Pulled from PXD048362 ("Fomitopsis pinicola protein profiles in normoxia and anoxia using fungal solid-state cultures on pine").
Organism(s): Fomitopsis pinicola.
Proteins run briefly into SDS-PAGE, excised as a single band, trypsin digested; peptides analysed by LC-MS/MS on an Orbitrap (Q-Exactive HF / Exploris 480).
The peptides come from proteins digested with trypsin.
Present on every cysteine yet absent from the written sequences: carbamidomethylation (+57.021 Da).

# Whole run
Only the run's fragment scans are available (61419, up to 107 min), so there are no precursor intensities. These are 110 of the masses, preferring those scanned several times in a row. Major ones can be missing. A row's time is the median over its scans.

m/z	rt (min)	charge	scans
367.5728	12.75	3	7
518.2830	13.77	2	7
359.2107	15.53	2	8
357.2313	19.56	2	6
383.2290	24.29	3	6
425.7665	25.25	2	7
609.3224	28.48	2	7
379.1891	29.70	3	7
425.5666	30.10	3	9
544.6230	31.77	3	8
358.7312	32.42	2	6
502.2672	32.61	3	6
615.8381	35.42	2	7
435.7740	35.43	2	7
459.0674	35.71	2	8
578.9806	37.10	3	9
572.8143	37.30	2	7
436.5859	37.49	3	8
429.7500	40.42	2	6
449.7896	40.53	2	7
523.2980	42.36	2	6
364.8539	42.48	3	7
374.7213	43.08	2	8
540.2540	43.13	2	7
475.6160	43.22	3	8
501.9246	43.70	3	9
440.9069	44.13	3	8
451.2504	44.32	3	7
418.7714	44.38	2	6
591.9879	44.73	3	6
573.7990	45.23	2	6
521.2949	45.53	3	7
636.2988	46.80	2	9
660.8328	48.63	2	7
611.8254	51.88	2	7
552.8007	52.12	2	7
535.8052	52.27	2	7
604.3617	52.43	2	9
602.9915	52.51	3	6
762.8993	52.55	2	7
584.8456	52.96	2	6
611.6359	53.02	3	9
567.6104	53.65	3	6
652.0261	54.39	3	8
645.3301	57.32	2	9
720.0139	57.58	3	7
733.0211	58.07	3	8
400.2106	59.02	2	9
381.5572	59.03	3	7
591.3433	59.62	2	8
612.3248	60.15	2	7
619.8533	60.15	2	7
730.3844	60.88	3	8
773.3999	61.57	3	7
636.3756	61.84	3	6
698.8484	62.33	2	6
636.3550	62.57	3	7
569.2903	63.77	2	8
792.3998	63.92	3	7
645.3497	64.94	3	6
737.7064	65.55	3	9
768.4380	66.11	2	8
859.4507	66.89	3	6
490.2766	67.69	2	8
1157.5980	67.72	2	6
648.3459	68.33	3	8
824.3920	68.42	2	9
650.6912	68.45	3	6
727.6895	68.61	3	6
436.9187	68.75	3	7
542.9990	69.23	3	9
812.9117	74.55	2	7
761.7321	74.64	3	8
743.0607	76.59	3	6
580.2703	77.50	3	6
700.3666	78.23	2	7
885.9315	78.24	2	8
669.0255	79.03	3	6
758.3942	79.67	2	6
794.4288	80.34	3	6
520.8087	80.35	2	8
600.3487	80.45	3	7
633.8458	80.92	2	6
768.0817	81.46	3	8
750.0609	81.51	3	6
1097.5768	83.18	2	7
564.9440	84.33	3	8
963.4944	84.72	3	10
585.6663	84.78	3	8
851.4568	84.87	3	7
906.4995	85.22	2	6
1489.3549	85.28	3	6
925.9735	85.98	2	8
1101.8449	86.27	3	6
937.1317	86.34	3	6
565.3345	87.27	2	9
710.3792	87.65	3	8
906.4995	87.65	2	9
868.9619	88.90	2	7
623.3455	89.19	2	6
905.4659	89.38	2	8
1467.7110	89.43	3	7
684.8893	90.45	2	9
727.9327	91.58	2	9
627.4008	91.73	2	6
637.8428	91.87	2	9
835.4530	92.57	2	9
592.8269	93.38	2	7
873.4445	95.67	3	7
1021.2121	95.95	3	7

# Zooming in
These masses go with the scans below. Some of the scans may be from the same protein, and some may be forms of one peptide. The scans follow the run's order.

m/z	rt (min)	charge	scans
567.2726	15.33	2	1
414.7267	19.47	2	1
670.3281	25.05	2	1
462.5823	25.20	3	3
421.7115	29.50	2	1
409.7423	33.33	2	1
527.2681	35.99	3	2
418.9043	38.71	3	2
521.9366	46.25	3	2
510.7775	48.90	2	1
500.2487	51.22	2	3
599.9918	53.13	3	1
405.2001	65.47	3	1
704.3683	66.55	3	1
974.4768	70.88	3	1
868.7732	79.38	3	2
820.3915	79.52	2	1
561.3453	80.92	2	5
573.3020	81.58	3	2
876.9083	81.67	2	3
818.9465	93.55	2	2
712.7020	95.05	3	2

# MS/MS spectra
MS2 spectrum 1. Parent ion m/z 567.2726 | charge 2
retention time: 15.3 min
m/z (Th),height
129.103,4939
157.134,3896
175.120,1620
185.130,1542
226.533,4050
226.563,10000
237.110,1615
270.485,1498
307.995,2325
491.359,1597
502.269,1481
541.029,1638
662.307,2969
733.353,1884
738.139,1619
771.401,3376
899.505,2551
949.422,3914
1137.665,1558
Interpreted peaks: 175.12 = y1; 662.31 = y7; 949.42 = y10; 185.13 = b2; 157.13 = a2
Peptide: AISEACAGAGAR
Certainty: high, 90%
From: Ketoreductase domain-containing protein (FOMPIDRAFT_1026466, S8F3V4, Fomitopsis schrenkii)

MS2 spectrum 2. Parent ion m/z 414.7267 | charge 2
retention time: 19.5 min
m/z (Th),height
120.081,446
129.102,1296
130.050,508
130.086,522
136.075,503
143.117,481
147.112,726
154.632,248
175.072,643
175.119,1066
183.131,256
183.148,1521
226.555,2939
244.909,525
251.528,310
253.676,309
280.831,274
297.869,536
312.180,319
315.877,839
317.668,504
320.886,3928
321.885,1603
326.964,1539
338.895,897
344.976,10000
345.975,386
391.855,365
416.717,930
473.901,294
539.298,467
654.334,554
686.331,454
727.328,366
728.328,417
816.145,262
Interpreted peaks: no ion series assigned
Peptide: none found

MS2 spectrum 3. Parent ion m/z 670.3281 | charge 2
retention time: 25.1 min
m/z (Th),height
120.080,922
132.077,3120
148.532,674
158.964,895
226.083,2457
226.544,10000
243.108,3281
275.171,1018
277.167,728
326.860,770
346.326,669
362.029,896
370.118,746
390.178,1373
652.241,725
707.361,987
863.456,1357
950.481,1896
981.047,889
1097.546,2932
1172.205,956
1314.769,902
Interpreted peaks: 275.17 = y3; 707.36 = y7; 863.46 = y9; 950.48 = y10; 1097.55 = y11; 243.11 = b2; 390.18 = b3; 226.08 = b2-NH3; 120.08 = imm F
Peptide: NQFSGVTTTEAGK
Certainty: high, 90%
From: VID27 cytoplasmic protein (FOMPIDRAFT_1028616, S8FRB9, Fomitopsis schrenkii)

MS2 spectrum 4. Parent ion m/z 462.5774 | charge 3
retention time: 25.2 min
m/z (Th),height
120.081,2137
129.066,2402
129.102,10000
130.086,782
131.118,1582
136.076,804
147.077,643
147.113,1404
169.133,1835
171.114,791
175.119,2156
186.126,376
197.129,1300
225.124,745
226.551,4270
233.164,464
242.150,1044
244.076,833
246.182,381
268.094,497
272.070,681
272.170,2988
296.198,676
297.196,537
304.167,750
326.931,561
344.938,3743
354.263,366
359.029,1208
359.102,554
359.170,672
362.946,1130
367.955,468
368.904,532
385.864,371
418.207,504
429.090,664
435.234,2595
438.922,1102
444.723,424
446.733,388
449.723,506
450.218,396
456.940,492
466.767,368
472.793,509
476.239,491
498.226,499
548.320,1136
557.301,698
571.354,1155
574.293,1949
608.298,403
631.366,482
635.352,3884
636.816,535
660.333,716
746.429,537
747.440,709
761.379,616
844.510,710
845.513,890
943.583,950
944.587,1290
Interpreted peaks: 147.11 = y1; 246.18 = y2; 660.33 = y6; 761.38 = y7; 608.30 = y11^2; 636.82 = y12^2; 171.11 = b2; 449.72 = b9^2; 129.10 = y1-H2O; 130.09 = y1-NH3; 476.24 = y9-H2O^2; 304.17 = b6-H2O^2; 498.23 = b10-NH3^2; 120.08 = imm F
Peptide: IGVFAHTGDNQVK
Certainty: high, 90%
From: VID27 cytoplasmic protein (FOMPIDRAFT_1028616, S8FRB9, Fomitopsis schrenkii)

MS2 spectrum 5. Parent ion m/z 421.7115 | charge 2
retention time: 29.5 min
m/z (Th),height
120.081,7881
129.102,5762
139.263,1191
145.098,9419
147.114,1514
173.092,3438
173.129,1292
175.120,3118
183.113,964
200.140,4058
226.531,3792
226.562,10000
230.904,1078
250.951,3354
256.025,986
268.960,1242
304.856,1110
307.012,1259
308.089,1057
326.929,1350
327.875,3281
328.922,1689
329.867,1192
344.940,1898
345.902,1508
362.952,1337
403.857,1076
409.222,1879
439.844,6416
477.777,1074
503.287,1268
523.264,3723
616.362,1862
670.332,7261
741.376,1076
Interpreted peaks: 175.12 = y1; 409.22 = y3; 523.26 = y4; 670.33 = y5; 741.38 = y6; 173.09 = b2; 145.10 = a2; 120.08 = imm F
Peptide: TAFNSFR
Certainty: very high, 99%
From: Glycosyltransferase family 24 protein (FOMPIDRAFT_100935, S8DZ58, Fomitopsis schrenkii)

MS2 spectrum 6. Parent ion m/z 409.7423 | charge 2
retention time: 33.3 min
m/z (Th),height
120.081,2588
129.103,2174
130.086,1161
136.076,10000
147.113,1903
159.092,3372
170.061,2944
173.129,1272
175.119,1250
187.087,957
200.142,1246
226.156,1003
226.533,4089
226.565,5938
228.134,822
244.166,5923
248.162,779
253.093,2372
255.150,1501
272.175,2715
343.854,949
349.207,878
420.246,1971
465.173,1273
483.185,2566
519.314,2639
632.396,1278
Interpreted peaks: 147.11 = y1; 248.16 = y2; 349.21 = y3; 420.25 = y4; 519.31 = y5; 632.40 = y6; 129.10 = y1-H2O; 130.09 = y1-NH3; 272.18 = a2; 159.09 = imm W
Peptide: WIVATTK
Certainty: very high, 99%
From: VID27 cytoplasmic protein (FOMPIDRAFT_1028616, S8FRB9, Fomitopsis schrenkii)

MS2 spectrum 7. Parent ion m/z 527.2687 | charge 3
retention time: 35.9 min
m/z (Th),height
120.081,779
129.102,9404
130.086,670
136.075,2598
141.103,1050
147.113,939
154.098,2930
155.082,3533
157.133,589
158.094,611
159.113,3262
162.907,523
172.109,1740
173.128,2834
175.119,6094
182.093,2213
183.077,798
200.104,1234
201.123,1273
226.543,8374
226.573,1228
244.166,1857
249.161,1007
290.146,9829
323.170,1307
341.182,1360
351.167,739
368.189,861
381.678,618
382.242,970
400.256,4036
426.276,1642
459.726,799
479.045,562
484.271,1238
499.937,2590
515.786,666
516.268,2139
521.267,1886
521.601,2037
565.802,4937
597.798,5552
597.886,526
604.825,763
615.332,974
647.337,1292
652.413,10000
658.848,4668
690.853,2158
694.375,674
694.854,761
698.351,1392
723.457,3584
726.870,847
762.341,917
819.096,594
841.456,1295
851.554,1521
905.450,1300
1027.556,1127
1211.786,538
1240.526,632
Interpreted peaks: 175.12 = y1; 290.15 = y2; 762.34 = y6; 381.68 = y6^2; 459.73 = y7^2; 516.27 = y8^2; 597.80 = y9^2; 647.34 = y10^2; 690.85 = y11^2; 200.10 = b2; 158.09 = y1-NH3; 698.35 = y6-CH4SO; 484.27 = y8-CH4SO^2; 565.80 = y9-CH4SO^2; 615.33 = y10-CH4SO^2; 658.85 = y11-CH4SO^2; 182.09 = b2-H2O; 183.08 = b2-NH3; 368.19 = b4-H2O; 172.11 = a2; 521.27 = parent-H2O^3; 521.60 = parent-NH3^3; 136.08 = imm Y
Peptide: QASVYLRPM[+15.9949]IDDR
Certainty: very high, 99%
From: Cytochrome P450 (FOMPIDRAFT_132141, S8F2E8, Fomitopsis schrenkii)

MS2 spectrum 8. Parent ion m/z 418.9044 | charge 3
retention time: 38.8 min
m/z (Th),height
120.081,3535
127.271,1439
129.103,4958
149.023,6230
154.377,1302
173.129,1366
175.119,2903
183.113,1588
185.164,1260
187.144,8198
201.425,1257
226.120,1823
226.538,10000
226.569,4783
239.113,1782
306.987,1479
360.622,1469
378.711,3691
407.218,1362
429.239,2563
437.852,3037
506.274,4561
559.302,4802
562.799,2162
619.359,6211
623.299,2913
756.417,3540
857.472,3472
Interpreted peaks: 175.12 = y1; 506.27 = y4; 619.36 = y5; 756.42 = y6; 378.71 = y6^2; 857.47 = y7; 429.24 = y7^2; 562.80 = y10-NH3^2
Peptide: LNGITHITVMR
Certainty: very high, 99%
From: Cytochrome P450 (FOMPIDRAFT_132141, S8F2E8, Fomitopsis schrenkii)

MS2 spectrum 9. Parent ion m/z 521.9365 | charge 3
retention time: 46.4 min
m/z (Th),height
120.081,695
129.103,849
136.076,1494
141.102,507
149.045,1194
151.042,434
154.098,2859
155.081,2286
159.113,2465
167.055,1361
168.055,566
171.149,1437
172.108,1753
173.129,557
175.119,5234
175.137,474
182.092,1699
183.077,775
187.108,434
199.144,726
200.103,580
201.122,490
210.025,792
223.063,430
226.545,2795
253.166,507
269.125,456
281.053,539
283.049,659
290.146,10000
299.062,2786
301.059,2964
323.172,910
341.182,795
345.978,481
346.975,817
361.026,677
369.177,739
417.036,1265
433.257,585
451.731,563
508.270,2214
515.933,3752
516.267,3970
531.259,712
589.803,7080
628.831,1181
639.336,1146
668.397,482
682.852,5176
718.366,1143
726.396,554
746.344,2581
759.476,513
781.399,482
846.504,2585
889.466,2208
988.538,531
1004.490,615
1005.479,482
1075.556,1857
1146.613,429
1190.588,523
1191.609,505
Against scan 7, the neutral mass is about 16.00 Da lighter. Shared peaks include scan 7's b2, y1 and y2. Shifted by that mass, divided by the ion's charge: scan 7's y6 to 746.34, y7^2 to 451.73, y8^2 to 508.27, y9^2 to 589.80, y10^2 to 639.34.
Interpreted peaks: 175.12 = y1; 290.15 = y2; 746.34 = y6; 451.73 = y7^2; 508.27 = y8^2; 589.80 = y9^2; 639.34 = y10^2; 682.85 = y11^2; 718.37 = y12^2; 200.10 = b2; 182.09 = b2-H2O; 183.08 = b2-NH3; 269.13 = b3-H2O; 369.18 = b4-NH3; 531.26 = b5-H2O; 628.83 = b11-H2O^2; 172.11 = a2; 515.93 = parent-H2O^3; 159.11 = int(SV-CO); 187.11 = int(SV); 433.26 = int(YLR); 136.08 = imm Y; 516.27 = parent-H2O^3 isotope
Peptide: QASVYLRPMIDDR
Certainty: very high, 99%
From: Cytochrome P450 (FOMPIDRAFT_132141, S8F2E8, Fomitopsis schrenkii)

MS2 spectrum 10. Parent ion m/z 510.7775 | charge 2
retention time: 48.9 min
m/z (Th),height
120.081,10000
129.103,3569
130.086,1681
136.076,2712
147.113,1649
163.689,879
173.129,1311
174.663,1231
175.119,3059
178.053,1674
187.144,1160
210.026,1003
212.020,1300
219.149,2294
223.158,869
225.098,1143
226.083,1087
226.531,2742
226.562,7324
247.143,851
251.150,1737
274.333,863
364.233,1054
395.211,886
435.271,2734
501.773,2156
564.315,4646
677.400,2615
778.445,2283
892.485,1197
Interpreted peaks: 175.12 = y1; 435.27 = y3; 564.32 = y4; 677.40 = y5; 778.45 = y6; 892.49 = y7; 225.10 = b2-H2O; 226.08 = b2-NH3; 501.77 = parent-H2O^2; 120.08 = imm F
Peptide: QNTLEFIR
Certainty: very high, 99%
From: Glycosyltransferase family 24 protein (FOMPIDRAFT_100935, S8DZ58, Fomitopsis schrenkii)

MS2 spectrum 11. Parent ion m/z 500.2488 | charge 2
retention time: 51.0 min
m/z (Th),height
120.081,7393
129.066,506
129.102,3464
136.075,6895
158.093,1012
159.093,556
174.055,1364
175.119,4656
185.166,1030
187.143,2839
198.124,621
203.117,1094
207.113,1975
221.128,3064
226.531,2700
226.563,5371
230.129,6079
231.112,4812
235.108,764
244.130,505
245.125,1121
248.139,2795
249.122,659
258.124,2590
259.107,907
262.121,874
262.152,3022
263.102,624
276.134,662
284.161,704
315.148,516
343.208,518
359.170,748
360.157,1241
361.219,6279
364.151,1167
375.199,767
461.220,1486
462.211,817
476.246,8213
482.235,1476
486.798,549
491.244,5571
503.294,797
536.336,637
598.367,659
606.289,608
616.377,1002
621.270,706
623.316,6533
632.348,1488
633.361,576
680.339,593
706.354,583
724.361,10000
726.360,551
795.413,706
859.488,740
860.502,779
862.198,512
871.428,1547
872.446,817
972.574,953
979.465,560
Interpreted peaks: 175.12 = y1; 262.15 = y2; 361.22 = y3; 476.25 = y4; 623.32 = y5; 724.36 = y6; 871.43 = y7; 276.13 = b2; 158.09 = y1-NH3; 245.13 = y2-NH3; 343.21 = y3-H2O; 606.29 = y5-NH3; 706.35 = y6-H2O; 258.12 = b2-H2O; 259.11 = b2-NH3; 359.17 = b3-H2O; 360.16 = b3-NH3; 621.27 = b5-H2O; 248.14 = a2; 491.24 = parent-H2O^2; 221.13 = int(FT-CO); 231.11 = int(FT-H2O); 235.11 = int(FD-CO); 249.12 = int(FT); 263.10 = int(FD); 364.15 = int(TFD); 120.08 = imm F
Peptide: QFTFDVSR
Certainty: very high, 99%
From: Cytochrome P450 (FOMPIDRAFT_132141, S8F2E8, Fomitopsis schrenkii)

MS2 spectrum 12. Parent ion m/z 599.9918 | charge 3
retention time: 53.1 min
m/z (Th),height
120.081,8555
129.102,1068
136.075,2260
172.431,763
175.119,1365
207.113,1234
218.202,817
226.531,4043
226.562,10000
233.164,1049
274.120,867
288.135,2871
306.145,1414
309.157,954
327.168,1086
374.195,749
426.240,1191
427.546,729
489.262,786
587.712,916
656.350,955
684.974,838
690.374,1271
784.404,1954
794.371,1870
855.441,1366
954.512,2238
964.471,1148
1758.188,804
Interpreted peaks: 175.12 = y1; 656.35 = y6; 784.40 = y8; 855.44 = y9; 954.51 = y10; 690.37 = y15^2; 306.15 = b3; 288.14 = b3-H2O; 327.17 = int(PAGT); 120.08 = imm F
Peptide: GTFIPAGTVVAGAATATHR
Certainty: high, 90%
From: Cytochrome P450 (FOMPIDRAFT_132141, S8F2E8, Fomitopsis schrenkii)

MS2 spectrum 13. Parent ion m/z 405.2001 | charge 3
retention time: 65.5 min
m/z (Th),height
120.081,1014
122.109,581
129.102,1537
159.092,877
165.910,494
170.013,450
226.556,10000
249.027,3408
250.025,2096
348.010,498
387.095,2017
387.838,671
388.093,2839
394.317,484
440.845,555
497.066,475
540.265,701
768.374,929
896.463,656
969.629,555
Interpreted peaks: 540.27 = y4; 768.37 = y6; 896.46 = y7; 120.08 = imm F; 159.09 = imm W
Peptide: MWKLDSFMR
Certainty: high, 90%
From: Cytochrome P450 (FOMPIDRAFT_132141, S8F2E8, Fomitopsis schrenkii)

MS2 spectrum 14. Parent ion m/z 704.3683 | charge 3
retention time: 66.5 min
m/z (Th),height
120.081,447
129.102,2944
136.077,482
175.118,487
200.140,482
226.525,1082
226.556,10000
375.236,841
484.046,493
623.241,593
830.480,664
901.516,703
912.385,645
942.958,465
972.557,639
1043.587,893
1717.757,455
Interpreted peaks: 175.12 = y1; 375.24 = y3; 830.48 = y7; 901.52 = y8; 972.56 = y9; 1043.59 = y10; 623.24 = int(PDSHAD); 120.08 = imm F
Peptide: KVPDSHADFAAAANDLISIR
Certainty: high, 90%
From: Cytochrome P450 (FOMPIDRAFT_132141, S8F2E8, Fomitopsis schrenkii)

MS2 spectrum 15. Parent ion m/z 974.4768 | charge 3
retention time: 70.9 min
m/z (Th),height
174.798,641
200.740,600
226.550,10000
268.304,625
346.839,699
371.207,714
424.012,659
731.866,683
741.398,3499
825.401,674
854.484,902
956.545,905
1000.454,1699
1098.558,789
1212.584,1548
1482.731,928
Interpreted peaks: 741.40 = y6; 371.21 = y6^2; 854.48 = y7; 1212.58 = y10; 1000.45 = b9
Peptide: GHYQQLSADPNSLANLDQDLPNNLQR
Certainty: low, 60%
From: Glycosyltransferase family 24 protein (FOMPIDRAFT_100935, S8DZ58, Fomitopsis schrenkii), if the peptide is right

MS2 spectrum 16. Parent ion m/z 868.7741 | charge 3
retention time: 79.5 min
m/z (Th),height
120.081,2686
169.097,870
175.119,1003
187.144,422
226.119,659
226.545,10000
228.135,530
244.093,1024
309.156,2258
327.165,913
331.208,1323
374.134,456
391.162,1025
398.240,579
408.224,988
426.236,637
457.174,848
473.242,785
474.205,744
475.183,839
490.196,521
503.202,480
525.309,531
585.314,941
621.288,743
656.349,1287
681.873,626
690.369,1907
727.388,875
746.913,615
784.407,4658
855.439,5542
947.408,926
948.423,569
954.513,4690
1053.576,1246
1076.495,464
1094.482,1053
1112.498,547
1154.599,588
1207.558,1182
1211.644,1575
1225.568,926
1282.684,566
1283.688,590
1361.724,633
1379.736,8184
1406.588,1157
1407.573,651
Compared with scan 12, the neutral mass is about 806.35 Da heavier. The peaks in common include scan 12's y1, y6, y8, y9, y10 and y15^2. Moved by the same mass: scan 12's b3 to 1112.50 (b10 here).
Interpreted peaks: 175.12 = y1; 585.31 = y5; 656.35 = y6; 727.39 = y7; 784.41 = y8; 855.44 = y9; 954.51 = y10; 1053.58 = y11; 1211.64 = y13; 1282.68 = y14; 1379.74 = y15; 690.37 = y15^2; 746.91 = y16^2; 244.09 = b2; 391.16 = b3; 1112.50 = b10; 1225.57 = b11; 1361.72 = y15-H2O; 681.87 = y15-NH3^2; 374.13 = b3-NH3; 474.21 = b4-H2O; 475.18 = b4-NH3; 947.41 = b9-H2O; 1094.48 = b10-H2O; 1207.56 = b11-H2O; 169.10 = int(PA); 226.12 = int(PAG); 228.14 = int(VAG); 327.17 = int(PAGT); 426.24 = int(PAGTV); 120.08 = imm F; 1283.69 = y14 isotope
Peptide: QDFTLSDGTFIPAGTVVAGAATATHR
Certainty: very high, 99%
From: Cytochrome P450 (FOMPIDRAFT_132141, S8F2E8, Fomitopsis schrenkii)

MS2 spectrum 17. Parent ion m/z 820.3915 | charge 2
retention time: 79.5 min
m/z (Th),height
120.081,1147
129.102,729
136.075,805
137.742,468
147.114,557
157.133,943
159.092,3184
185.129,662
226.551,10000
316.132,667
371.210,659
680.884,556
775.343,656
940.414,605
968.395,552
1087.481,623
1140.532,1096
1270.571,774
Interpreted peaks: 147.11 = y1; 940.41 = y7; 1140.53 = y9; 185.13 = b2; 371.21 = b3; 129.10 = y1-H2O; 157.13 = a2; 136.08 = imm Y; 159.09 = imm W
Peptide: ALWESLNNYSWEK
Certainty: high, 90%
From: VID27 cytoplasmic protein (FOMPIDRAFT_1028616, S8FRB9, Fomitopsis schrenkii)

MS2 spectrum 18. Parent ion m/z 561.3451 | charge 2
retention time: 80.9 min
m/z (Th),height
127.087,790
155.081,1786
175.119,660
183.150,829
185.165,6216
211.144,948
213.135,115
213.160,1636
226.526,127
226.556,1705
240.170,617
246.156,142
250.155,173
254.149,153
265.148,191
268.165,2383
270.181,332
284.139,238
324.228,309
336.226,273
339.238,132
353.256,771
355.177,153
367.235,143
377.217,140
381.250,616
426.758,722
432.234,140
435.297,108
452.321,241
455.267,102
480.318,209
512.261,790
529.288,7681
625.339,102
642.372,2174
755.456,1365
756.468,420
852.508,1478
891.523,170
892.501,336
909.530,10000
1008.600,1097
Interpreted peaks: 175.12 = y1; 246.16 = y2; 432.23 = y3; 529.29 = y4; 642.37 = y5; 755.46 = y6; 852.51 = y7; 426.76 = y7^2; 909.53 = y8; 455.27 = y8^2; 1008.60 = y9; 213.16 = b2; 270.18 = b3; 367.24 = b4; 480.32 = b5; 512.26 = y4-NH3; 892.50 = y8-NH3; 185.17 = a2; 339.24 = a4; 452.32 = a5; 127.09 = int(GP-CO); 155.08 = int(GP); 183.15 = int(PL-CO); 211.14 = int(PL); 254.15 = int(VGP); 268.17 = int(GPL); 284.14 = int(PW); 324.23 = int(PLL); 355.18 = int(PWA); 381.25 = int(GPLL)
Peptide: IVGPLLPWAR
Certainty: very high, 99%
From: Cytochrome P450 (FOMPIDRAFT_132141, S8F2E8, Fomitopsis schrenkii)

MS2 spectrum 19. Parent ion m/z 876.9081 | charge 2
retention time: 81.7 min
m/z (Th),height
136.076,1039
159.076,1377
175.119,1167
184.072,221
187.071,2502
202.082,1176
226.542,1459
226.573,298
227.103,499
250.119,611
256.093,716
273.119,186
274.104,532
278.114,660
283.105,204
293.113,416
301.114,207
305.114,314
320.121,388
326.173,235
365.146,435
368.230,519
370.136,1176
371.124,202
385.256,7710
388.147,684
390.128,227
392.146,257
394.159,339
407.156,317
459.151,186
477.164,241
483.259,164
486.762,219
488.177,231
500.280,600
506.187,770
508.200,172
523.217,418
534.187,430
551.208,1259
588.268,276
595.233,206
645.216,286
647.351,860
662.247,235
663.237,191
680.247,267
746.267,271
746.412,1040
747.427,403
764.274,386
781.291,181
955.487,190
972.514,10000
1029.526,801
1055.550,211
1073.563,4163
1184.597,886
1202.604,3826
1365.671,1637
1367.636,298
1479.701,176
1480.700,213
Interpreted peaks: 175.12 = y1; 385.26 = y3; 500.28 = y4; 647.35 = y5; 746.41 = y6; 972.51 = y8; 486.76 = y8^2; 1073.56 = y9; 1202.60 = y10; 1365.67 = y11; 1479.70 = y12; 187.07 = b2; 274.10 = b3; 388.15 = b4; 551.21 = b5; 680.25 = b6; 781.29 = b7; 368.23 = y3-NH3; 483.26 = y4-NH3; 955.49 = y8-NH3; 1055.55 = y9-H2O; 1184.60 = y10-H2O; 256.09 = b3-H2O; 370.14 = b4-H2O; 371.12 = b4-NH3; 534.19 = b5-NH3; 662.25 = b6-H2O; 764.27 = b7-NH3; 159.08 = a2; 523.22 = a5; 184.07 = int(SN-H2O); 202.08 = int(SN); 227.10 = int(PE); 250.12 = int(NY-CO); 273.12 = int(ASN); 278.11 = int(NY); 293.11 = int(YE); 326.17 = int(PEV); 365.15 = int(SNY); 394.16 = int(YET); 407.16 = int(NYE); 508.20 = int(NYET); 588.27 = int(PEVFD); 136.08 = imm Y; 1480.70 = y12 isotope
Peptide: DASNYETPEVFDPLR
Certainty: very high, 99%
From: Cytochrome P450 (FOMPIDRAFT_132141, S8F2E8, Fomitopsis schrenkii)

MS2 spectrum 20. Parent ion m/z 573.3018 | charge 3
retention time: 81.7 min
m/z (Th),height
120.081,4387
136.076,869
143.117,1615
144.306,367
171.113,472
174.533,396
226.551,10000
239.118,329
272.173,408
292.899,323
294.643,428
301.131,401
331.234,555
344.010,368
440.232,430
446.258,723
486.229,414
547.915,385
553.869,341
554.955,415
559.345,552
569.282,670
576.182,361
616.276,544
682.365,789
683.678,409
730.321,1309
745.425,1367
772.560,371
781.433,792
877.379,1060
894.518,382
Interpreted peaks: 569.28 = y5; 682.37 = y6; 781.43 = y7; 894.52 = y8; 171.11 = b2; 143.12 = a2; 120.08 = imm F; 136.08 = imm Y
Peptide: AVFDLDYLVIEGHAR
Certainty: high, 90%
From: Glycosyltransferase family 24 protein (FOMPIDRAFT_100935, S8DZ58, Fomitopsis schrenkii)
Another precursor seems to contribute: YHSDINFVWIDAIK [z=3] - 301.13 = b2; 331.23 = y3; 559.35 = y5; 616.28 = b5; 730.32 = b6; 745.43 = y6

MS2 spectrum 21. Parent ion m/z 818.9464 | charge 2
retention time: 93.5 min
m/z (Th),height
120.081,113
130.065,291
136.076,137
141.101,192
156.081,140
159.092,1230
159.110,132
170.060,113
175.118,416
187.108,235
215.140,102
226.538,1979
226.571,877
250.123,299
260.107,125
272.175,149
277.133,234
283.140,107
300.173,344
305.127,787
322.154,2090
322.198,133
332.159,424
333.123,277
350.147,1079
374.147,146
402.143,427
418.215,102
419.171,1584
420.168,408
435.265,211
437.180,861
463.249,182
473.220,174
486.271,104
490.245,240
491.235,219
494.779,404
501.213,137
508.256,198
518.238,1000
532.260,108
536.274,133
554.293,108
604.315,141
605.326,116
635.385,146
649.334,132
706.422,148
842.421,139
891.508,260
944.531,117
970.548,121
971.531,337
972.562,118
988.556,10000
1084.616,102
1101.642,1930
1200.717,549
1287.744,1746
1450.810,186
Interpreted peaks: 175.12 = y1; 435.27 = y3; 635.39 = y5; 706.42 = y6; 891.51 = y8; 988.56 = y9; 494.78 = y9^2; 1101.64 = y10; 1200.72 = y11; 1287.74 = y12; 1450.81 = y13; 350.15 = b2; 437.18 = b3; 649.33 = b5; 970.55 = y9-H2O; 971.53 = y9-NH3; 486.27 = y9-NH3^2; 1084.62 = y10-NH3; 419.17 = b3-H2O; 518.24 = b4-H2O; 322.15 = a2; 187.11 = int(SV); 283.14 = int(PAN); 554.29 = int(PANATV); 120.08 = imm F; 136.08 = imm Y; 159.09 = imm W
Peptide: WYSVIPANATVLFR
Certainty: very high, 99%
From: Cytochrome P450 (FOMPIDRAFT_132141, S8F2E8, Fomitopsis schrenkii)

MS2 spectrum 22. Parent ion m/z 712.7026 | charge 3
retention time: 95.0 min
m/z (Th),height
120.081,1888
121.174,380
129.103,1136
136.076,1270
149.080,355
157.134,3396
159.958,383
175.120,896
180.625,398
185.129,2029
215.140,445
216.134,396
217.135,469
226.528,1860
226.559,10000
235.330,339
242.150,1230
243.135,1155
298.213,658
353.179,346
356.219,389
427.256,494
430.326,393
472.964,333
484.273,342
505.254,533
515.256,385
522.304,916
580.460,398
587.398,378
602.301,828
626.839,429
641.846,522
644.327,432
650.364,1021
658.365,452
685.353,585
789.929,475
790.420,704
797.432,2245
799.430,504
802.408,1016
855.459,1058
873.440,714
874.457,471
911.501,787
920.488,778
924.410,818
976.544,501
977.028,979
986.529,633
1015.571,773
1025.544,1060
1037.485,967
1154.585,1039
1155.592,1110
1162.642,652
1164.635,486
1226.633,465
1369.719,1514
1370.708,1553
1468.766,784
Interpreted peaks: 175.12 = y1; 515.26 = y4; 602.30 = y5; 802.41 = y7; 873.44 = y8; 986.53 = y9; 924.41 = b8; 1037.49 = b9
Peptide: ESLHDLDNILLASLSPQDR
Certainty: high, 90%
From: Glycosyltransferase family 24 protein (FOMPIDRAFT_100935, S8DZ58, Fomitopsis schrenkii)
Another precursor seems to contribute: ALLELQVSKEDLFQSFLR [z=3] - 185.13 = b2; 298.21 = b3; 427.26 = b4; 522.30 = y4; 650.36 = y5; 797.43 = y6; 1025.54 = y8; 1154.59 = y9; 1369.72 = y11

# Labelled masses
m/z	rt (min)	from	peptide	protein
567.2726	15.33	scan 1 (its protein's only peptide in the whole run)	AISEACAGAGAR	Ketoreductase domain-containing protein (S8F3V4) (rests on one peptide)
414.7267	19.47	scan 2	unassigned	-
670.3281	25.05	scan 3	NQFSGVTTTEAGK	VID27 cytoplasmic protein (S8FRB9)
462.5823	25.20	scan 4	IGVFAHTGDNQVK	VID27 cytoplasmic protein (S8FRB9)
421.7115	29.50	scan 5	TAFNSFR	Glycosyltransferase family 24 protein (S8DZ58)
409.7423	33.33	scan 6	WIVATTK	VID27 cytoplasmic protein (S8FRB9)
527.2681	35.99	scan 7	QASVYLRPM[+15.9949]IDDR	Cytochrome P450 (S8F2E8)
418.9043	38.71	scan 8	LNGITHITVMR	Cytochrome P450 (S8F2E8)
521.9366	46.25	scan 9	QASVYLRPMIDDR	Cytochrome P450 (S8F2E8)
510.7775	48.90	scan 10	QNTLEFIR	Glycosyltransferase family 24 protein (S8DZ58)
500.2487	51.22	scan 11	QFTFDVSR	Cytochrome P450 (S8F2E8)
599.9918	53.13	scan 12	GTFIPAGTVVAGAATATHR	Cytochrome P450 (S8F2E8)
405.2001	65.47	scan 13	MWKLDSFMR	Cytochrome P450 (S8F2E8)
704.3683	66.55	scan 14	KVPDSHADFAAAANDLISIR	Cytochrome P450 (S8F2E8)
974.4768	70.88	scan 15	GHYQQLSADPNSLANLDQDLPNNLQR (uncertain)	Glycosyltransferase family 24 protein (S8DZ58), if the peptide is right
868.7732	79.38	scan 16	QDFTLSDGTFIPAGTVVAGAATATHR	Cytochrome P450 (S8F2E8)
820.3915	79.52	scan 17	ALWESLNNYSWEK	VID27 cytoplasmic protein (S8FRB9)
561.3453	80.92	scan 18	IVGPLLPWAR	Cytochrome P450 (S8F2E8)
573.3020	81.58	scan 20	AVFDLDYLVIEGHAR	Glycosyltransferase family 24 protein (S8DZ58)
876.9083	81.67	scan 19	DASNYETPEVFDPLR	Cytochrome P450 (S8F2E8)
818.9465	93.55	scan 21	WYSVIPANATVLFR	Cytochrome P450 (S8F2E8)
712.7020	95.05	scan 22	ESLHDLDNILLASLSPQDR	Glycosyltransferase family 24 protein (S8DZ58)

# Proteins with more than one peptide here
- Scans 3, 4, 6 and 17: 4 peptides of VID27 cytoplasmic protein (FOMPIDRAFT_1028616, S8FRB9, Fomitopsis schrenkii). These scans cover residues 319-331, 417-429, 542-554 and 596-602 of its 758 residues.
- Scans 5, 10, 20 and 22: 4 peptides of Glycosyltransferase family 24 protein (FOMPIDRAFT_100935, S8DZ58, Fomitopsis schrenkii). These scans cover residues 558-565, 588-594, 1091-1109 and 1115-1129 of its 1599 residues. Scan 15 may belong here too.
- Scans 7, 8, 9, 11, 12, 13, 14, 16, 18, 19 and 21: 10 peptides of Cytochrome P450 (FOMPIDRAFT_132141, S8F2E8, Fomitopsis schrenkii). These scans cover residues 90-109, 200-207, 222-231, 236-248, 341-349, 354-364, 368-408 and 479-492 of its 499 residues.